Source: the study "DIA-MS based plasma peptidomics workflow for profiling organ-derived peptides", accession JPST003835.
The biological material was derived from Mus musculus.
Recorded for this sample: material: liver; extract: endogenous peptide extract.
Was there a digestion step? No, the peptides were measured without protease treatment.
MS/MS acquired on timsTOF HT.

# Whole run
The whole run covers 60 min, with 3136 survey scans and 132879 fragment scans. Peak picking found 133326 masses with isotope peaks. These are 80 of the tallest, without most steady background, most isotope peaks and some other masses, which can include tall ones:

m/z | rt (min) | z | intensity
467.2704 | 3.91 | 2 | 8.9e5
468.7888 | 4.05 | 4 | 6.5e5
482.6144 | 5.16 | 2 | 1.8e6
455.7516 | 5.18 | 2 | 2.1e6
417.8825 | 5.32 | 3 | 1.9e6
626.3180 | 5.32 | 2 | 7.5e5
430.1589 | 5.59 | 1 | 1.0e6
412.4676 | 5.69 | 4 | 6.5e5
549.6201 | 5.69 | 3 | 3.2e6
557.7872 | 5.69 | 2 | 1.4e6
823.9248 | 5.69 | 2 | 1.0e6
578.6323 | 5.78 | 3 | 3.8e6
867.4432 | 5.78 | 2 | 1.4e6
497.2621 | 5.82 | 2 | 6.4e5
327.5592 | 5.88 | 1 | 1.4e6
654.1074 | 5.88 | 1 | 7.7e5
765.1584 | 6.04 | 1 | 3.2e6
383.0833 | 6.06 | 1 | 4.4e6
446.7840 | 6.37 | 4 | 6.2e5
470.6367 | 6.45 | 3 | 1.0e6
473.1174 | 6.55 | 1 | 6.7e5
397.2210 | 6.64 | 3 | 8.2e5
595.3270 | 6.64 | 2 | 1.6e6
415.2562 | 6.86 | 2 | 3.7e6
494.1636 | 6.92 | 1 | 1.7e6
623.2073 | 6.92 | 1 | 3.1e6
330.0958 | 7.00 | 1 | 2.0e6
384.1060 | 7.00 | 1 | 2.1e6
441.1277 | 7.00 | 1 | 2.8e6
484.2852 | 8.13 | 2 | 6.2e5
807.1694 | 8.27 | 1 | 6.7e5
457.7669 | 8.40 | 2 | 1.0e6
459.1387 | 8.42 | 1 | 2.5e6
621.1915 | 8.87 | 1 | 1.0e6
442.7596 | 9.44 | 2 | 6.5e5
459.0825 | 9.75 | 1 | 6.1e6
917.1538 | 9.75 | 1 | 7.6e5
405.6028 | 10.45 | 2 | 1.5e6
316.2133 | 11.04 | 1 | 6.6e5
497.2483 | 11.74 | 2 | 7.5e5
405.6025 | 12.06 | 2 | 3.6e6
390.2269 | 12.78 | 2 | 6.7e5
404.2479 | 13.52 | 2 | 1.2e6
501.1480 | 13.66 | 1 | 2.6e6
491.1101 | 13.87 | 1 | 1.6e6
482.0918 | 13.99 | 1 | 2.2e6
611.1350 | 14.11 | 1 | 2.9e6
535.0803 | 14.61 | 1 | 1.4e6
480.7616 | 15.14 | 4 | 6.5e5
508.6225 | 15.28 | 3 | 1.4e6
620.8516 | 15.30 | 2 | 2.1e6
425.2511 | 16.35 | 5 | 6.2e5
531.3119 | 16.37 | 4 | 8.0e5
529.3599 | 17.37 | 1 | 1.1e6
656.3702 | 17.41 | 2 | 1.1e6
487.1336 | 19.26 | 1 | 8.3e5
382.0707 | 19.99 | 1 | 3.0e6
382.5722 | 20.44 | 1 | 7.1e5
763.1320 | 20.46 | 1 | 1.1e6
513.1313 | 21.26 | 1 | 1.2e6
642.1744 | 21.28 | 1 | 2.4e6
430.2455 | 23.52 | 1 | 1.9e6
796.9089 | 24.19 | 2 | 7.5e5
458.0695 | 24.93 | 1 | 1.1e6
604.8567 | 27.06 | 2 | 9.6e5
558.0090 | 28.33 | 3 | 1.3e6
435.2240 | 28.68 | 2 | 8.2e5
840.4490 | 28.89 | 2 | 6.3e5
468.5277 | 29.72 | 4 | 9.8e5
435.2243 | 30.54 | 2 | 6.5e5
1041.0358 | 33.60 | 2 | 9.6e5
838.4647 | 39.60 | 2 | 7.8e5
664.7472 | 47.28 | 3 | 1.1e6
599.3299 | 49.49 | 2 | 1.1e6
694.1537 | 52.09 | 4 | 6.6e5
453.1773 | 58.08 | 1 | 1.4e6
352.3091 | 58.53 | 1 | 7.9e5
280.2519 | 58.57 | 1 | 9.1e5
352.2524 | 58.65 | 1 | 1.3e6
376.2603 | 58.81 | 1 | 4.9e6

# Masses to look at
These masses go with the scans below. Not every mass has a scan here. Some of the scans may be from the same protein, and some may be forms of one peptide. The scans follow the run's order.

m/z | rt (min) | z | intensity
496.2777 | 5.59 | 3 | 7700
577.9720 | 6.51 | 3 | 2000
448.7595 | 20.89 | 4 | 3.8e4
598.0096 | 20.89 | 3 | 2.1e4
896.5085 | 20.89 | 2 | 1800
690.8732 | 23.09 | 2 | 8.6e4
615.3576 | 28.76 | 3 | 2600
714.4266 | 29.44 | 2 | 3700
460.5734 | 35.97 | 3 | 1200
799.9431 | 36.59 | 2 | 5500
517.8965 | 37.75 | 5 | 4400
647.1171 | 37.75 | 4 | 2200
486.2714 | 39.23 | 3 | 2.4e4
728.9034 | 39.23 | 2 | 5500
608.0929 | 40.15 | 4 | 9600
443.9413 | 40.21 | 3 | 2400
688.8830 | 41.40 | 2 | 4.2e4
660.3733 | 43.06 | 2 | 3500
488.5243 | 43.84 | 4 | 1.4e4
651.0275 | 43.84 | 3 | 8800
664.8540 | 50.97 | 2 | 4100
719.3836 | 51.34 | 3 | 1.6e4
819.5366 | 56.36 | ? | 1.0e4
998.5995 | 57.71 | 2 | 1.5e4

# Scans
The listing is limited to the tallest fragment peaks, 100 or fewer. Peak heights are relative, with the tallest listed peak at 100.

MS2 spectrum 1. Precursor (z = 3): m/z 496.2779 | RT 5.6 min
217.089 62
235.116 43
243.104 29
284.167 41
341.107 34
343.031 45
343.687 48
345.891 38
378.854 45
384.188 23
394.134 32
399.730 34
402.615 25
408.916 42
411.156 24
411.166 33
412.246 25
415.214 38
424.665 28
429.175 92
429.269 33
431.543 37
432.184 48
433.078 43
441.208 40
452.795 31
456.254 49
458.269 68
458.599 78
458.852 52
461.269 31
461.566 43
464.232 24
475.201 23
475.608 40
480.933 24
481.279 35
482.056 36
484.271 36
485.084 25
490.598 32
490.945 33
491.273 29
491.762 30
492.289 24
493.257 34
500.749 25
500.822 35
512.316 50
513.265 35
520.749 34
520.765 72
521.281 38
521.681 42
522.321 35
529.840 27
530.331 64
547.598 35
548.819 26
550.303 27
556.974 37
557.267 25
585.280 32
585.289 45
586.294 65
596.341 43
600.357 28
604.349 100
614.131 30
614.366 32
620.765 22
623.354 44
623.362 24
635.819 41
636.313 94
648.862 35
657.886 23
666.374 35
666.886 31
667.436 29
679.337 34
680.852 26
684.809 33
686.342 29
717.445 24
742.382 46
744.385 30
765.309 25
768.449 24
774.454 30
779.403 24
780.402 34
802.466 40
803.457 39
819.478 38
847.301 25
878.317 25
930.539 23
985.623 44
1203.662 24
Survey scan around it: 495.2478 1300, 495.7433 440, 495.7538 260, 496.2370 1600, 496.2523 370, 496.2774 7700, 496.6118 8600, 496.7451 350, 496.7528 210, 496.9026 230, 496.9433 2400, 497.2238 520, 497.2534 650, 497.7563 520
Possible identities:
* DFKRVVGKKGESH (0.90)
Source protein: Thioredoxin-like protein 1 (Txnl1, Q8CDN6)
Fragment annotation: {"243.104": "y2 +SH", "429.175": "y4 +GE", "557.267": "y5 +K", "742.382": "y7 +GK", "548.819": "y10(2+) +RVV", "802.466": "b7", "930.539": "b8 +K", "666.374": "b12(2+)", "411.166": "y4-H2O", "604.349": "y11-NH3(2+)", "490.598": "precursor-NH3(3+)"}

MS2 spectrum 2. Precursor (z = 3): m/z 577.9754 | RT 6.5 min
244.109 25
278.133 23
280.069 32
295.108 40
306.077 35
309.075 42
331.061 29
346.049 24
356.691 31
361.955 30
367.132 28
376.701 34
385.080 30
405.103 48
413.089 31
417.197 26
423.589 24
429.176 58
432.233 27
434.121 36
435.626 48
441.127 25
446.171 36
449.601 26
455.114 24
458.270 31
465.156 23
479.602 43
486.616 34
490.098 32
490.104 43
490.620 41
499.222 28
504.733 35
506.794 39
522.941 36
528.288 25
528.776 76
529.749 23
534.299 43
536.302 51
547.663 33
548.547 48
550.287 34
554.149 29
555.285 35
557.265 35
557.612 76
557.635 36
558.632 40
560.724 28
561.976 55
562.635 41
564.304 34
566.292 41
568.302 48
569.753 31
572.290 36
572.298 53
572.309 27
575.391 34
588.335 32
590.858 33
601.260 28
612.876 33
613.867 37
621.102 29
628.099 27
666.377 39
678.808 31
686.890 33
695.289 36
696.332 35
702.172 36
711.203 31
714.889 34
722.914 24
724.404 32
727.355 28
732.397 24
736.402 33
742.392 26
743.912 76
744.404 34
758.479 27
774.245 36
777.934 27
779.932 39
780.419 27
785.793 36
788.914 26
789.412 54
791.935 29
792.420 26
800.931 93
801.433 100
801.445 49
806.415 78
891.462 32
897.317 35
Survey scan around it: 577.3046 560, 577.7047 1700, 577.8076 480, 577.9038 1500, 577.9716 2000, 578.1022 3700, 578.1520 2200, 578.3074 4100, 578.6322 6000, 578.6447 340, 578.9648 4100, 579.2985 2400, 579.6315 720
Relative to scan 1, this peptide measures about 245.09 Da heavier. Shared peaks include scan 1's y4, y5 and y7. Shifted by that mass, divided by the ion's charge: scan 1's b12(2+) to 788.914 (b14(2+) here).
Possible identities:
* MNDFKRVVGKKGESH (0.90)
Source protein: Thioredoxin-like protein 1 (Txnl1, Q8CDN6)
Fragment annotation: {"429.176": "y4", "557.265": "y5 +K", "742.392": "y7 +GK", "743.912": "y13(2+)", "800.931": "y14(2+) +N", "891.462": "b7", "788.914": "b14(2+)", "791.935": "y14-H2O(2+)", "792.420": "y14-NH3(2+)", "736.402": "b13-H2O(2+)", "780.419": "b14-NH3(2+)", "572.298": "precursor-NH3(3+)", "801.433": "y14(2+)+i"}

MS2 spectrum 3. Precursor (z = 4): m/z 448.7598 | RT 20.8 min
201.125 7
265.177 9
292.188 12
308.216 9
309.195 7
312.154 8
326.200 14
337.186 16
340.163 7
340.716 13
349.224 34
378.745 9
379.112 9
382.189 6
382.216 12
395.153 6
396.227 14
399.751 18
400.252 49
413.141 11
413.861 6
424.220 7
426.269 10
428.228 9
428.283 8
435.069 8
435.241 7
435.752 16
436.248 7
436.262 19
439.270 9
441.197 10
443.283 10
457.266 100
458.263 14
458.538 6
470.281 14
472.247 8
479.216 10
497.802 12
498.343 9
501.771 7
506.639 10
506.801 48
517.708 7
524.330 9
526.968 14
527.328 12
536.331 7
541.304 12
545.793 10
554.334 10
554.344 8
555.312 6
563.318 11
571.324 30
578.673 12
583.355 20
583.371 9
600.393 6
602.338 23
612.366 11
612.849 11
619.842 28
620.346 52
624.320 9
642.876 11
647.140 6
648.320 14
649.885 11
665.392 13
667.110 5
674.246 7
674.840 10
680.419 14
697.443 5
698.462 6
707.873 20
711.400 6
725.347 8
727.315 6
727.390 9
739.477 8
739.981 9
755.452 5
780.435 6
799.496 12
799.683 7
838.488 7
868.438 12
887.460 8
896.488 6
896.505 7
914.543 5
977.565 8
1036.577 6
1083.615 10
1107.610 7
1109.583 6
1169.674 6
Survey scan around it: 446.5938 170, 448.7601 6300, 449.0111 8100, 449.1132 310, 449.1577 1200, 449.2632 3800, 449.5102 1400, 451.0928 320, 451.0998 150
Possible identities:
* PKVTQPEVDTPLGRVR (0.99)
Source protein: Carboxylesterase 3A (Ces3a, Q63880)
Fragment annotation: {"600.393": "y5", "697.443": "y6 +P", "349.224": "y6(2+)", "399.751": "y7(2+) +T", "457.266": "y8(2+) +D", "506.801": "y9(2+) +V", "571.324": "y10(2+) +E", "619.842": "y11(2+) +P", "426.269": "b4", "554.334": "b5 +Q", "326.200": "b6(2+) +P", "780.435": "b7 +E", "470.281": "y4-NH3", "583.371": "y5-NH3", "292.188": "y5-NH3(2+)", "680.419": "y6-NH3", "340.716": "y6-NH3(2+)", "896.488": "y8-NH3", "497.802": "y9-H2O(2+)", "896.505": "precursor(2+)", "441.197": "PEVD internal"}

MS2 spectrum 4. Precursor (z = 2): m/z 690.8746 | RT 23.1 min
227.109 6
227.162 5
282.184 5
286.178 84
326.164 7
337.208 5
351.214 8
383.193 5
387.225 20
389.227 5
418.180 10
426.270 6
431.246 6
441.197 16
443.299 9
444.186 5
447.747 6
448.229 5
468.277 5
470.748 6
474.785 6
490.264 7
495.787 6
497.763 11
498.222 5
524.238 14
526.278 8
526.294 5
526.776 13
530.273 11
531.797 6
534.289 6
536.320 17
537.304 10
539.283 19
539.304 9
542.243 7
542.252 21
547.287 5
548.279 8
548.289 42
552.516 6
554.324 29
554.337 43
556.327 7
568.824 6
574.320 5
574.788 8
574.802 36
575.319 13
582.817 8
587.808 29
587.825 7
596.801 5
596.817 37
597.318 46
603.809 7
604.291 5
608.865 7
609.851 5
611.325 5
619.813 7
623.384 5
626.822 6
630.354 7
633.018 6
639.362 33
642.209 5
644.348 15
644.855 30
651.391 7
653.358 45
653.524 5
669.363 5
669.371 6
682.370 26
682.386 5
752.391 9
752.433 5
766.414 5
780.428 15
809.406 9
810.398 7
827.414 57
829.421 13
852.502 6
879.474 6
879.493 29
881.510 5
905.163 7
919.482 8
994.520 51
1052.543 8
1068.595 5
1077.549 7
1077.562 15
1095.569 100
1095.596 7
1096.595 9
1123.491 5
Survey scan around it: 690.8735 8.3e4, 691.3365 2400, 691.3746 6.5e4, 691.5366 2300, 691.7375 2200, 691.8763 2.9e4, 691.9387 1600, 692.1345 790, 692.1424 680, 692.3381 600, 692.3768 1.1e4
Relative to scan 3, the neutral mass is about 411.28 Da lighter. The peaks in common include scan 3's b4, b5 and b7.
Possible identities:
* PKVTQPEVDTPLG (0.99)
Source protein: Carboxylesterase 3A (Ces3a, Q63880)
Fragment annotation: {"286.178": "y3 +PLG", "387.225": "y4 +T", "827.414": "y8", "426.270": "b4", "554.324": "b5 +Q", "651.391": "b6 +P", "780.428": "b7 +E", "879.493": "b8 +V", "994.520": "b9 +D", "497.763": "b9(2+)", "1095.569": "b10 +T", "548.289": "b10(2+)", "596.817": "b11(2+) +P", "653.358": "b12(2+) +L", "809.406": "y8-H2O", "536.320": "b5-H2O", "537.304": "b5-NH3", "431.246": "b8-H2O(2+)", "1077.562": "b10-H2O", "539.283": "b10-H2O(2+)", "587.808": "b11-H2O(2+)", "644.348": "b12-H2O(2+)", "644.855": "b12-NH3(2+)", "623.384": "a6", "752.433": "a7", "682.370": "precursor-NH3(2+)", "441.197": "PEVD internal", "542.243": "PEVDT internal", "597.318": "b11(2+)+i"}

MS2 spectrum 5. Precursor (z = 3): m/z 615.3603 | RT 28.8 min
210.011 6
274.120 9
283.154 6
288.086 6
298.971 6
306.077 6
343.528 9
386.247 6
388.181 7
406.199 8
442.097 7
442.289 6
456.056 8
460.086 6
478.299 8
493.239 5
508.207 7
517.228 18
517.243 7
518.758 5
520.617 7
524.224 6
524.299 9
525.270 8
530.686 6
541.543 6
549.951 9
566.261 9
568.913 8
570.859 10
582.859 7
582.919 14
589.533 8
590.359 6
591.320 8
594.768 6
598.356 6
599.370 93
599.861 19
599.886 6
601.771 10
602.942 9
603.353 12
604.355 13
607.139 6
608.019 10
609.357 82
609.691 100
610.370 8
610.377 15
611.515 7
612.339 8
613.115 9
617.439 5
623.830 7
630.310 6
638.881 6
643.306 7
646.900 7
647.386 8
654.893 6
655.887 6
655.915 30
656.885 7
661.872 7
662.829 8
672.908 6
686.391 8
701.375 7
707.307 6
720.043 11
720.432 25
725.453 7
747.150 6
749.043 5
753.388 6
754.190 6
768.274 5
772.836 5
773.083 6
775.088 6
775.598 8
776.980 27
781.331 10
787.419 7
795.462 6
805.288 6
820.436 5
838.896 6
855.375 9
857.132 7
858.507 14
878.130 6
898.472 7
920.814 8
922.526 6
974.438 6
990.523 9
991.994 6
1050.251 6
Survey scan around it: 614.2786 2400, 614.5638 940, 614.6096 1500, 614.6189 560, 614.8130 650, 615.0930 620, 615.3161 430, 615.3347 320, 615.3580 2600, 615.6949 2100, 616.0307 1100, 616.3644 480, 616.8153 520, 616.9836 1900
Possible identities:
* QYLEIGLEPRTGVKLK (0.90)
Source protein: Carboxylesterase 3A (Ces3a, Q63880)
Fragment annotation: {"570.859": "y10(2+)", "599.370": "y11(2+) +G", "655.915": "y12(2+) +I", "720.432": "y13(2+) +E", "776.980": "y14(2+) +L", "858.507": "y15(2+) +Y", "590.359": "y11-H2O(2+)", "274.120": "b2-H2O", "517.228": "b4-NH3", "630.310": "b5-NH3", "591.320": "b10-H2O(2+)", "609.357": "precursor-H2O(3+)", "406.199": "YLE internal", "609.691": "precursor-H2O(3+)+i"}

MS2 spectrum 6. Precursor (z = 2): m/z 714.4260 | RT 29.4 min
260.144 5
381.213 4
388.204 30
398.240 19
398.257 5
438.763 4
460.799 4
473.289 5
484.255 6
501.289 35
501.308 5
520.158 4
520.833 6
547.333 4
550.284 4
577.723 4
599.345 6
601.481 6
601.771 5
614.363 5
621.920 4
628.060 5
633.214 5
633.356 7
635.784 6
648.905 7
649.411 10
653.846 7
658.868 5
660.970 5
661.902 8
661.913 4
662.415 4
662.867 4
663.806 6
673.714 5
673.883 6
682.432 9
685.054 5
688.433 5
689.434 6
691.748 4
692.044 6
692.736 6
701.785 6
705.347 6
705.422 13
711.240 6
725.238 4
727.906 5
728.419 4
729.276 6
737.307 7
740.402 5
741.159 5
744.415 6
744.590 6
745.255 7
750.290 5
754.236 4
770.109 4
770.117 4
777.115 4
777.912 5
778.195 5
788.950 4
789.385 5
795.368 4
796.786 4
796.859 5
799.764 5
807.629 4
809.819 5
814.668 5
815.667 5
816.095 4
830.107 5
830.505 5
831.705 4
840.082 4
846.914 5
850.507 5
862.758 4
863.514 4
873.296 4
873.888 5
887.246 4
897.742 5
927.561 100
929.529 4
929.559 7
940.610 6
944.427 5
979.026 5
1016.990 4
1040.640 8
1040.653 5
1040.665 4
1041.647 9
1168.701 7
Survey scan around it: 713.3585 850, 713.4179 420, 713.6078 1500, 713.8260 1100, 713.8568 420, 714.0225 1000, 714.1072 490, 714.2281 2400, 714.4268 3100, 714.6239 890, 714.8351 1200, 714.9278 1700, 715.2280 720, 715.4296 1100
Possible identities:
* MKQLPAATVRLLS (0.99)
Source protein: PMS1 homolog 1, mismatch repair system component (Pms1, Q8K119)
Fragment annotation: {"688.433": "y6", "830.505": "y8 +AA", "927.561": "y9 +P", "1040.640": "y10 +L", "520.833": "y10(2+)", "1168.701": "y11 +Q", "648.905": "y12(2+) +K", "260.144": "b2 +MK", "388.204": "b3 +Q", "501.289": "b4 +L", "740.402": "b7 +PAA", "661.902": "b12(2+)", "484.255": "b4-NH3", "473.289": "a4", "705.422": "precursor-H2O(2+)", "649.411": "y12(2+)+i", "1041.647": "y10+i"}

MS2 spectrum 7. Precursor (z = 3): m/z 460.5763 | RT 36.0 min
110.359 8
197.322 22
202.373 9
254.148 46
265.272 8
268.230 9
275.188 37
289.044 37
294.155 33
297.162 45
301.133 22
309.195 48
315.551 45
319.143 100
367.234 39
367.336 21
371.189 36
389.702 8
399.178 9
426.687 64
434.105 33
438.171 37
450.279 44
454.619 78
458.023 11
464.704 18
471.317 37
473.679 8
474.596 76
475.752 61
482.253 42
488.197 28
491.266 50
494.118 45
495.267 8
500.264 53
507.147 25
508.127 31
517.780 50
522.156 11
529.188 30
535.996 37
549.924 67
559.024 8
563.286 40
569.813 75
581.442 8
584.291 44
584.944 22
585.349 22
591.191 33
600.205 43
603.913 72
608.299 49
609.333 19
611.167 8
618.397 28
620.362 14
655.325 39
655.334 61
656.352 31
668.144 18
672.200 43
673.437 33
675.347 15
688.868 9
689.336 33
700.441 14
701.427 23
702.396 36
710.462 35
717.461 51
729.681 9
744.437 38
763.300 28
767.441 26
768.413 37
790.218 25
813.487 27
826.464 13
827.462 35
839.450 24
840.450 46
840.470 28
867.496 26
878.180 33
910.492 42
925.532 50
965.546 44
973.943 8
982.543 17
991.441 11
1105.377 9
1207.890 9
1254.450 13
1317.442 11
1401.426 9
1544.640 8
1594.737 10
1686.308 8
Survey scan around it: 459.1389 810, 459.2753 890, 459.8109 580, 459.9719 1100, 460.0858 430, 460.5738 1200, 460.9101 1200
Possible identities: no reliable match

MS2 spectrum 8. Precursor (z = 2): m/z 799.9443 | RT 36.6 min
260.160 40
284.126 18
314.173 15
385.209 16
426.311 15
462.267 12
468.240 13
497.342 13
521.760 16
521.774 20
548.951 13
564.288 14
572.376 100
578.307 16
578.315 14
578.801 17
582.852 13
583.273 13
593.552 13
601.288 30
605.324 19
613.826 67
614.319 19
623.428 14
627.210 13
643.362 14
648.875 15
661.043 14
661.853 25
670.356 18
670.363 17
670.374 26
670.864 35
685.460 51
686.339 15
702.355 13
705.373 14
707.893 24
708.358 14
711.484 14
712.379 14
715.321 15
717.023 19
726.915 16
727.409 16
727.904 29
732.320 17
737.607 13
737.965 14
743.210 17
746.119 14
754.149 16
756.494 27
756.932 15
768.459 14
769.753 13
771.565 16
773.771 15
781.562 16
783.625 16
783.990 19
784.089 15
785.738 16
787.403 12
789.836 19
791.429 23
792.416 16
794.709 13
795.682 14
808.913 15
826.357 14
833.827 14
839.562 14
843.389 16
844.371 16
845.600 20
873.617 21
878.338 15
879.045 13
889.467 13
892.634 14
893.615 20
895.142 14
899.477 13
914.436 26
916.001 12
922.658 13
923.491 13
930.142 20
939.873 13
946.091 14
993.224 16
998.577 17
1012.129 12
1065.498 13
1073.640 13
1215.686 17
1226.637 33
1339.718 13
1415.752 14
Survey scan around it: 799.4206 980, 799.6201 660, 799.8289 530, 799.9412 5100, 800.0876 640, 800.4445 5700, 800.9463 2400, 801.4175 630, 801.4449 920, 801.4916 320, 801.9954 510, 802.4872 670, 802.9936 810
Possible identities:
* ALEATDNQAIKALLQ (0.99)
Source protein: Myotrophin (Mtpn, P62774)
Fragment annotation: {"260.160": "y2 +LQ", "572.376": "y5 +KAL", "685.460": "y6 +I", "756.494": "y7 +A", "643.362": "y12(2+)", "707.893": "y13(2+) +E", "314.173": "b3 +ALE", "385.209": "b4 +A", "601.288": "b6 +TD", "715.321": "b7 +N", "843.389": "b8 +Q", "914.436": "b9 +A", "578.307": "b11(2+) +IK", "1226.637": "b12 +A", "613.826": "b12(2+)", "1339.718": "b13 +L", "670.363": "b13(2+)", "726.915": "b14(2+) +L", "468.240": "b5-H2O", "583.273": "b6-H2O", "826.357": "b8-NH3", "661.853": "b13-NH3(2+)", "791.429": "precursor-NH3(2+)", "426.311": "IKAL internal"}

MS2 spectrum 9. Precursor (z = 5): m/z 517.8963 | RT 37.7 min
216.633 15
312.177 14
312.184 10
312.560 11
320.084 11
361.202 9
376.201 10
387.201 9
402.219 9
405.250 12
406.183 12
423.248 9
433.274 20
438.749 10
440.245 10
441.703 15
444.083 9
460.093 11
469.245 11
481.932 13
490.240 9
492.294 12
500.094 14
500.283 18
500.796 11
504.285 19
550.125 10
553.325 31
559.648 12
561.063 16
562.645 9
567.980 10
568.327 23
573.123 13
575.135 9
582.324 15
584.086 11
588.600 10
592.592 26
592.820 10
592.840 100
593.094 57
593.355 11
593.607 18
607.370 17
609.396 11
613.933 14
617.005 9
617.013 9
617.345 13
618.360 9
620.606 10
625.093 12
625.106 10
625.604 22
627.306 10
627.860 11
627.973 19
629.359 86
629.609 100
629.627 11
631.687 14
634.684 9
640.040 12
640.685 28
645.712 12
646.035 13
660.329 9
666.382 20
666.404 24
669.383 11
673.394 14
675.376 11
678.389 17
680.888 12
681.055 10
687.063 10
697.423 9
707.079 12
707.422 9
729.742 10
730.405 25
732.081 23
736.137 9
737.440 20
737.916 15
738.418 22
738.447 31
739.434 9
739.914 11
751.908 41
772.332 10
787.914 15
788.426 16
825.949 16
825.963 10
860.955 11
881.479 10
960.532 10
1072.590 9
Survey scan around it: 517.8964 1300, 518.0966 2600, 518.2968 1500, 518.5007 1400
Possible identities:
* AFGRLSTSIRELQNFKALLQHR (0.90)
Source protein: ERO1-like protein beta (Ero1b, Q8R2E9)
Fragment annotation: {"312.177": "y2 +HR", "553.325": "y4 +LQ", "666.404": "y5 +L", "737.440": "y6 +A", "433.274": "y7(2+) +K", "627.860": "y10(2+) +QNF", "618.360": "y15(3+)", "681.055": "y17(3+) +ST", "666.382": "b12(2+)", "730.405": "b13(2+) +Q", "860.955": "b15(2+) +NF", "617.005": "b16(3+) +K", "960.532": "b17(2+) +A", "640.685": "b17(3+)", "678.389": "b18(3+) +L", "739.914": "y12-H2O(2+)", "1072.590": "b10-NH3", "617.345": "b16(3+)+i"}

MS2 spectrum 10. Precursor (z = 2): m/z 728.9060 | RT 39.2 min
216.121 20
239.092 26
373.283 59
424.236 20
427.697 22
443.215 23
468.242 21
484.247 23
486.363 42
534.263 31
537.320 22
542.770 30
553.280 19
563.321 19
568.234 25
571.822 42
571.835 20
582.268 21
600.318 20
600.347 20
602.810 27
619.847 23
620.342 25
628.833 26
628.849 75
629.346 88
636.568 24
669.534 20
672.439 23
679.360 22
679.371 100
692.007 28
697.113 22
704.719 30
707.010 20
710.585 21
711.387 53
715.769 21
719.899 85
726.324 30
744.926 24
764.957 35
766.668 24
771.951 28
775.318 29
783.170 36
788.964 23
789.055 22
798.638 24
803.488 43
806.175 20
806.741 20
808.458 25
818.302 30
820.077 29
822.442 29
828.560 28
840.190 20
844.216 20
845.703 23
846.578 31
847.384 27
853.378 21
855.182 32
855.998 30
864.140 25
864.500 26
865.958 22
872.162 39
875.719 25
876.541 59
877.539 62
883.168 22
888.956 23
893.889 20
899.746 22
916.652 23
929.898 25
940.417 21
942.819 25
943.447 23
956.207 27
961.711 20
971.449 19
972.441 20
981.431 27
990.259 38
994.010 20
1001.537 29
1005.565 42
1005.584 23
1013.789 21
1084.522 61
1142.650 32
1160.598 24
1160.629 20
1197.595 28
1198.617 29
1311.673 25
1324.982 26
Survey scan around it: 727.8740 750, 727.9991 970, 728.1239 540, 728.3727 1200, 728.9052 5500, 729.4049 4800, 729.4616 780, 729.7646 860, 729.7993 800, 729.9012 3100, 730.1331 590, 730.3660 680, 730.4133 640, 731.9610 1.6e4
Possible identities:
* VTNHEFGWLLLK (0.99)
Source protein: Carboxylesterase 3A (Ces3a, Q63880) (or a close relative)
Fragment annotation: {"373.283": "y3 +LLK", "486.363": "y4 +L", "672.439": "y5 +W", "876.541": "y7 +FG", "1005.584": "y8 +E", "1142.650": "y9 +H", "571.822": "y9(2+)", "628.849": "y10(2+) +N", "679.371": "y11(2+) +T", "971.449": "b8", "1084.522": "b9 +L", "542.770": "b9(2+)", "1197.595": "b10 +L", "563.321": "y9-NH3(2+)", "619.847": "y10-H2O(2+)", "620.342": "y10-NH3(2+)", "534.263": "b9-NH3(2+)", "943.447": "a8", "719.899": "precursor-H2O(2+)", "629.346": "y10(2+)+i", "877.539": "y7+i"}

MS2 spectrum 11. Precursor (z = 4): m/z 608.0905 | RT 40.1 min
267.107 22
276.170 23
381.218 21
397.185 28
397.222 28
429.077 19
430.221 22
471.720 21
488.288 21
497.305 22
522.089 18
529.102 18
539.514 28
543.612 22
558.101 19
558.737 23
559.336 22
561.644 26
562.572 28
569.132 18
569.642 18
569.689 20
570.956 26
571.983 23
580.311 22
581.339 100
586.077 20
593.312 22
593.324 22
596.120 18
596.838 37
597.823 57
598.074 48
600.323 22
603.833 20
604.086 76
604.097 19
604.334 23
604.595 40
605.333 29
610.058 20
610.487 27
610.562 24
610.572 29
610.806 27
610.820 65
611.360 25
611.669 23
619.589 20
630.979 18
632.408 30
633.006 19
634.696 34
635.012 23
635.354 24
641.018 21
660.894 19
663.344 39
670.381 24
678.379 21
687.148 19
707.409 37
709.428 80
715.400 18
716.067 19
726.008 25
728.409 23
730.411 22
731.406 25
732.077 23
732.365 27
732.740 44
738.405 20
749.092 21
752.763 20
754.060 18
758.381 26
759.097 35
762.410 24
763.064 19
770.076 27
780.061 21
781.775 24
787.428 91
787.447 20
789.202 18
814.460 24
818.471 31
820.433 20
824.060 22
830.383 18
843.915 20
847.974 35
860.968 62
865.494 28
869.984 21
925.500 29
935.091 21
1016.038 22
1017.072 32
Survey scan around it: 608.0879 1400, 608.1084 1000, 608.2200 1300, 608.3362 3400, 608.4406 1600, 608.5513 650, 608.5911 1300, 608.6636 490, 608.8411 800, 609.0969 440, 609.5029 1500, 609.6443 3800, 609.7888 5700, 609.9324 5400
Relative to scan 9, the neutral mass is about 156.11 Da lighter. The peaks in common include that scan's b13(2+), b15(2+) and b18(3+). Moved by the same mass: scan 9's y4 to 397.222 (y3 here), y6 to 581.339 (y5 here).
Possible identities:
* AFGRLSTSIRELQNFKALLQH (0.90)
Source protein: ERO1-like protein beta (Ero1b, Q8R2E9)
Fragment annotation: {"397.222": "y3 +LQH", "581.339": "y5 +AL", "709.428": "y6 +K", "820.433": "b8", "730.411": "b13(2+)", "787.428": "b14(2+) +N", "860.968": "b15(2+) +F", "1017.072": "b18(2+) +KAL", "678.379": "b18(3+)", "716.067": "b19(3+) +L", "267.107": "y2-NH3", "715.400": "b7-H2O", "603.833": "precursor-NH3(4+)"}

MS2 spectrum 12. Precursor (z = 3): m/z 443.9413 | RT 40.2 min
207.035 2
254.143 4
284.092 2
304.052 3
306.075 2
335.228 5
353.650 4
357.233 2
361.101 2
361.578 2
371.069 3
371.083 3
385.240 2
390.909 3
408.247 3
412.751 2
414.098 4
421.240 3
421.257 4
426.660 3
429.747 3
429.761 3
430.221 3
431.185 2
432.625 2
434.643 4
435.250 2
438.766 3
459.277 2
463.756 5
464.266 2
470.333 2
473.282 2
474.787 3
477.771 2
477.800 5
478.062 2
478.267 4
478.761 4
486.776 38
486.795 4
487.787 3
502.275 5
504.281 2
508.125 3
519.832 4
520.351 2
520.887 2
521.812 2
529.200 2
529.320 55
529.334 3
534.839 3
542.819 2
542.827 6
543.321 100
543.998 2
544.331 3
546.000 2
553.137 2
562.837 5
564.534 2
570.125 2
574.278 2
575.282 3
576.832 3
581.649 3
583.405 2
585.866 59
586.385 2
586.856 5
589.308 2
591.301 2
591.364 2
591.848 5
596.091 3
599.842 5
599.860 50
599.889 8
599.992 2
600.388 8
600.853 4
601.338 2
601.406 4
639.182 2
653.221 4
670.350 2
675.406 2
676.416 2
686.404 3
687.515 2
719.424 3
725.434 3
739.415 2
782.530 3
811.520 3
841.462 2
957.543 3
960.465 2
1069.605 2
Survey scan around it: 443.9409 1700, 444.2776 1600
Possible identities:
* MTRISLRNLLL (0.99)
Source protein: Vitamin K-dependent gamma-carboxylase (Ggcx, Q9QYC7)
Fragment annotation: {"599.889": "y10(2+)", "502.275": "b4", "589.308": "b5 +S", "429.747": "b7(2+) +LR", "486.776": "b8(2+) +N", "543.321": "b9(2+) +L", "599.860": "b10(2+) +L", "811.520": "y7-NH3", "591.364": "y10-NH3(2+)", "841.462": "b7-NH3", "421.240": "b7-NH3(2+)", "477.771": "b8-H2O(2+)", "478.267": "b8-NH3(2+)", "600.388": "y10(2+)+i"}

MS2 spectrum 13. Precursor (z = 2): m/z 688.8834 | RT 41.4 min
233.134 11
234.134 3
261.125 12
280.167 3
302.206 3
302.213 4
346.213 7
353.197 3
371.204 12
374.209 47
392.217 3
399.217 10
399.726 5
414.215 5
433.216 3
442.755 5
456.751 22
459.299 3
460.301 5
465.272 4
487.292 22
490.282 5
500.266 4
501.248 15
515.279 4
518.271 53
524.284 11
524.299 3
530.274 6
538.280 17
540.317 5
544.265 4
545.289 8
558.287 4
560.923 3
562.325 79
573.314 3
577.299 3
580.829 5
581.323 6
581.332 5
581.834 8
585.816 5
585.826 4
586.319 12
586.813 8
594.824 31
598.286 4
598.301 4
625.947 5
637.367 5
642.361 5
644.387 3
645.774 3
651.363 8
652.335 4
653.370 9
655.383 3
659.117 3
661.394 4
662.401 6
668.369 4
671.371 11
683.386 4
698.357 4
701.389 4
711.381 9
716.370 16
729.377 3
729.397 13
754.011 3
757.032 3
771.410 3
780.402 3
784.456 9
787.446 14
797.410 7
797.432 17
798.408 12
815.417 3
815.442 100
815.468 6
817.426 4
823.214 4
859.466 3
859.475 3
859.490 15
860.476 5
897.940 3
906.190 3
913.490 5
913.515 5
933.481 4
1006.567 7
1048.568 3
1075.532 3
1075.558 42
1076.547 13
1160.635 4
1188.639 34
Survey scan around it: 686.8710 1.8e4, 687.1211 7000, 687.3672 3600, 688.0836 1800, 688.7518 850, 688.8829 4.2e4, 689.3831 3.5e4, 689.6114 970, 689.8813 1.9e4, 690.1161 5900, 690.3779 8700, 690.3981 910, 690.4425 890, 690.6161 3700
Possible identities:
* NKQFPTVPYLLG (0.99)
Source protein: Carboxylesterase 3A (Ces3a, Q63880)
Fragment annotation: {"302.206": "y3 +LLG", "465.272": "y4 +Y", "562.325": "y5 +P", "661.394": "y6 +V", "859.490": "y8 +PT", "1006.567": "y9 +F", "371.204": "b3 +NKQ", "518.271": "b4 +F", "716.370": "b6 +PT", "815.442": "b7 +V", "456.751": "b8(2+) +P", "1075.558": "b9 +Y", "538.280": "b9(2+)", "1188.639": "b10 +L", "594.824": "b10(2+)", "651.363": "b11(2+) +L", "353.197": "b3-H2O", "500.266": "b4-H2O", "501.248": "b4-NH3", "598.301": "b5-NH3", "698.357": "b6-H2O", "797.432": "b7-H2O", "798.408": "b7-NH3", "399.217": "b7-H2O(2+)", "585.816": "b10-H2O(2+)", "586.319": "b10-NH3(2+)", "642.361": "b11-H2O(2+)", "787.446": "a7", "261.125": "PY internal", "374.209": "PYL internal", "487.292": "PYLL internal"}

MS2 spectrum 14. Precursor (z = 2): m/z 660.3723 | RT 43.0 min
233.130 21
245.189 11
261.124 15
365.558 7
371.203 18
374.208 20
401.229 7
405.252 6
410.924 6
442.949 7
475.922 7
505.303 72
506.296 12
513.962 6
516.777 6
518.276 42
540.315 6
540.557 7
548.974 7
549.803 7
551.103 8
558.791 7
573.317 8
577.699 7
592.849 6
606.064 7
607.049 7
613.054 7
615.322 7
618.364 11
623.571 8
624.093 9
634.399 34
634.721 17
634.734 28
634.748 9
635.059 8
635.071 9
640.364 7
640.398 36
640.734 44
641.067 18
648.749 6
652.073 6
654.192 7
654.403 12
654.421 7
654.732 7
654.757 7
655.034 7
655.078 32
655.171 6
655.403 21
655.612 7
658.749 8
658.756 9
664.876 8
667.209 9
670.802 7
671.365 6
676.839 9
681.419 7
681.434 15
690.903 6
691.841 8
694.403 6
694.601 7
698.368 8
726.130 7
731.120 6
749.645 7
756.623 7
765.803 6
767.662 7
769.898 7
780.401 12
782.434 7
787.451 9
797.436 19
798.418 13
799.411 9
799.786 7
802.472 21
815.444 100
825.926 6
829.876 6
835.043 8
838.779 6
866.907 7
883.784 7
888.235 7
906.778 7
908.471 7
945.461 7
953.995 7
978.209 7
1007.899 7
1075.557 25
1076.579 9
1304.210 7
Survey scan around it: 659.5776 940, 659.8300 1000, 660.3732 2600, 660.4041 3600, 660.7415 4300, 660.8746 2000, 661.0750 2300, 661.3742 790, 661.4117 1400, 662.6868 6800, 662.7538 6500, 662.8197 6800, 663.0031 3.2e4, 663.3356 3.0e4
Against scan 13, this peptide measures about 57.02 Da lighter. Shared peaks include that scan's b3, b4, b7 and b9. Moved by the same mass: scan 13's y3 to 245.189 (y2 here), y5 to 505.303 (y4 here), y8 to 802.472 (y7 here).
Possible identities:
* NKQFPTVPYLL (0.99)
Source protein: Carboxylesterase 3A (Ces3a, Q63880)
Fragment annotation: {"245.189": "y2 +LL", "505.303": "y4 +PY", "802.472": "y7 +PTV", "371.203": "b3 +NKQ", "518.276": "b4 +F", "615.322": "b5 +P", "815.444": "b7 +TV", "1075.557": "b9 +PY", "698.368": "b6-H2O", "797.436": "b7-H2O", "798.418": "b7-NH3", "787.451": "a7", "374.208": "PYL internal"}

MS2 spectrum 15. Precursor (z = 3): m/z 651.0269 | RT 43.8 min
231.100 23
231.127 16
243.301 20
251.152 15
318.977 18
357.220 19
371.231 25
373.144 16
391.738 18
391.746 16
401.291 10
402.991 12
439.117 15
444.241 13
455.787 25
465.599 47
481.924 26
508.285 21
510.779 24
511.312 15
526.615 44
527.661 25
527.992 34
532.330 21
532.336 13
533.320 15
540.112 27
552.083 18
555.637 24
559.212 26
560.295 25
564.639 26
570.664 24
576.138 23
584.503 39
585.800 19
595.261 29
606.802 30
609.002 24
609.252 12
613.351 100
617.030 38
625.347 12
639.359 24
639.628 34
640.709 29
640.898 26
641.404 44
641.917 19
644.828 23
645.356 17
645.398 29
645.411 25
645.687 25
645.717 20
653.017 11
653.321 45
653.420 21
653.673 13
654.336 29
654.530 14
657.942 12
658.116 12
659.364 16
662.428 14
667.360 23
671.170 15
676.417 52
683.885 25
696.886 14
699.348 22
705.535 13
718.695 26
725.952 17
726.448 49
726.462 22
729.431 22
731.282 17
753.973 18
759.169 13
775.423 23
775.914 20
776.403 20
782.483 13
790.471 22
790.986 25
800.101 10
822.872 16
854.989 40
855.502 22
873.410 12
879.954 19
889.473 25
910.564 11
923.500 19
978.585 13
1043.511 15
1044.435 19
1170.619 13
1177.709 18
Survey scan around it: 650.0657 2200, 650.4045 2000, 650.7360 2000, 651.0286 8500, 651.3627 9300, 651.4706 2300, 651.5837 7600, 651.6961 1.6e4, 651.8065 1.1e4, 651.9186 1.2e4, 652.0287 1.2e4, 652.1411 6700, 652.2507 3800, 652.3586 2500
Possible identities:
* [+42.0106]-AEEEVAKLEKHLMLLR (0.90)
Source protein: Rabankyrin-5 (Ankfy1, Q810B6)
Fragment annotation: {"401.291": "y3 +LLR", "532.330": "y4 +M", "645.411": "y5 +L", "782.483": "y6 +H", "391.738": "y6(2+)", "910.564": "y7 +K", "455.787": "y7(2+)", "640.898": "y10(2+) +KLE", "676.417": "y11(2+) +A", "725.952": "y12(2+) +V", "790.471": "y13(2+) +E", "854.989": "y14(2+) +E", "644.828": "b11-H2O(2+)", "645.356": "precursor-NH3(3+)", "645.687": "precursor-NH3(3+)+i"}

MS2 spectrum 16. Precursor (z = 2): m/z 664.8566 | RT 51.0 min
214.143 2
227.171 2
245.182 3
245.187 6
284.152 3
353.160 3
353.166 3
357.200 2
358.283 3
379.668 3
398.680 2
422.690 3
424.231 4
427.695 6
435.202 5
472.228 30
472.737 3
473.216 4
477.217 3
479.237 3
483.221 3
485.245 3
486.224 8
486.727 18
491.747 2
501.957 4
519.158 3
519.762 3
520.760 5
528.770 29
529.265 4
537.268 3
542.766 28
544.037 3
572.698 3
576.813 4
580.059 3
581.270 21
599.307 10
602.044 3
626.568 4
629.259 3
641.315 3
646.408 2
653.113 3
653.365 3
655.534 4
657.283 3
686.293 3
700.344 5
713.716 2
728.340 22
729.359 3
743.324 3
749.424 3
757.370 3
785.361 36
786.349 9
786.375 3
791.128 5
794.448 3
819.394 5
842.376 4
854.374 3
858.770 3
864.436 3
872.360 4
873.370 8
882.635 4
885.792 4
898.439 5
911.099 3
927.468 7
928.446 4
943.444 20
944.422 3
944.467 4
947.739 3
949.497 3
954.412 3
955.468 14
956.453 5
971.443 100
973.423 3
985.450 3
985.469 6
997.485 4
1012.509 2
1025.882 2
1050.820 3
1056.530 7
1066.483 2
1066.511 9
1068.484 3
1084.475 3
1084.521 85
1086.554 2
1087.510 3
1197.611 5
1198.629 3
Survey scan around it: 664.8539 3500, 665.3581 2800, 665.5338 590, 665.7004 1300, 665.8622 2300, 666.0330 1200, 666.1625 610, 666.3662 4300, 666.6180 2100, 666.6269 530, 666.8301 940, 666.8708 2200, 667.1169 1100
Compared with scan 10, this peptide measures about 128.10 Da lighter. Recurring here: scan 10's b8, b9, b9(2+) and b10. Moved by the same mass: that scan's y3 to 245.187 (y2 here).
Possible identities:
* VTNHEFGWLLL (0.99)
Source protein: Carboxylesterase 3A (Ces3a, Q63880) (or a close relative)
Fragment annotation: {"245.187": "y2 +LL", "581.270": "b5", "728.340": "b6 +F", "785.361": "b7 +G", "971.443": "b8 +W", "486.224": "b8(2+)", "1084.521": "b9 +L", "542.766": "b9(2+)", "1197.611": "b10 +L", "599.307": "b10(2+)", "435.202": "b4-NH3", "954.412": "b8-NH3", "477.217": "b8-H2O(2+)", "1066.511": "b9-H2O", "700.344": "a6", "757.370": "a7", "943.444": "a8", "1056.530": "a9", "353.160": "TNH internal"}

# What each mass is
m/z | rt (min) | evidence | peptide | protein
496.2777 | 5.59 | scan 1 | DFKRVVGKKGESH | Txnl1
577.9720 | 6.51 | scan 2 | MNDFKRVVGKKGESH | Txnl1
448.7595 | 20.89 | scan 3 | PKVTQPEVDTPLGRVR | Ces3a
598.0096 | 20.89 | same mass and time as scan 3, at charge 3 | PKVTQPEVDTPLGRVR | Ces3a
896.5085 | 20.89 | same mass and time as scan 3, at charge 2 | PKVTQPEVDTPLGRVR | Ces3a
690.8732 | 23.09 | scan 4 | PKVTQPEVDTPLG | Ces3a
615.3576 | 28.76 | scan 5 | QYLEIGLEPRTGVKLK | Ces3a
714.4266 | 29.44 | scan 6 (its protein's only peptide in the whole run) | MKQLPAATVRLLS | Pms1 (rests on one peptide)
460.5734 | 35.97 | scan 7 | unknown | -
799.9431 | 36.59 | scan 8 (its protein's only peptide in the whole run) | ALEATDNQAIKALLQ | Mtpn (rests on one peptide)
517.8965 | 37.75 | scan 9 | AFGRLSTSIRELQNFKALLQHR | Ero1b
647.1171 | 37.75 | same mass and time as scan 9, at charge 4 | AFGRLSTSIRELQNFKALLQHR | Ero1b
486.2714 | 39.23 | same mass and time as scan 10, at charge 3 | VTNHEFGWLLLK | Ces3a (or a close relative)
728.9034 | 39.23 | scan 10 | VTNHEFGWLLLK | Ces3a (or a close relative)
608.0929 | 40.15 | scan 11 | AFGRLSTSIRELQNFKALLQH | Ero1b
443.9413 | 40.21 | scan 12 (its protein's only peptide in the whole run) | MTRISLRNLLL | Ggcx (rests on one peptide)
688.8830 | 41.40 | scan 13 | NKQFPTVPYLLG | Ces3a
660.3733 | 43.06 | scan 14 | NKQFPTVPYLL | Ces3a
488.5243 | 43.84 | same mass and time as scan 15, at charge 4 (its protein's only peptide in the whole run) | [+42.0106]-AEEEVAKLEKHLMLLR | Ankfy1 (rests on one peptide)
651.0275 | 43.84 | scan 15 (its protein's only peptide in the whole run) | [+42.0106]-AEEEVAKLEKHLMLLR | Ankfy1 (rests on one peptide)
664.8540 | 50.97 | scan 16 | VTNHEFGWLLL | Ces3a (or a close relative)
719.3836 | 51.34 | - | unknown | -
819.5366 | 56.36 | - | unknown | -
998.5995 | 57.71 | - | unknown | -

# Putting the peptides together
- Scans 1 and 2: 2 peptides of Thioredoxin-like protein 1 (Txnl1, Q8CDN6). These scans cover residues 275-289 of its 289 residues.
- Scans 3, 4, 5, 10, 13, 14 and 16: 7 peptides of Carboxylesterase 3A (Ces3a, Q63880). These scans cover residues 32-47, 331-354 and 525-540 of its 571 residues. 2 of the peptides could also come from a close relative.
- Scans 9 and 11: 2 peptides of ERO1-like protein beta (Ero1b, Q8R2E9). These scans cover residues 445-466 of its 467 residues.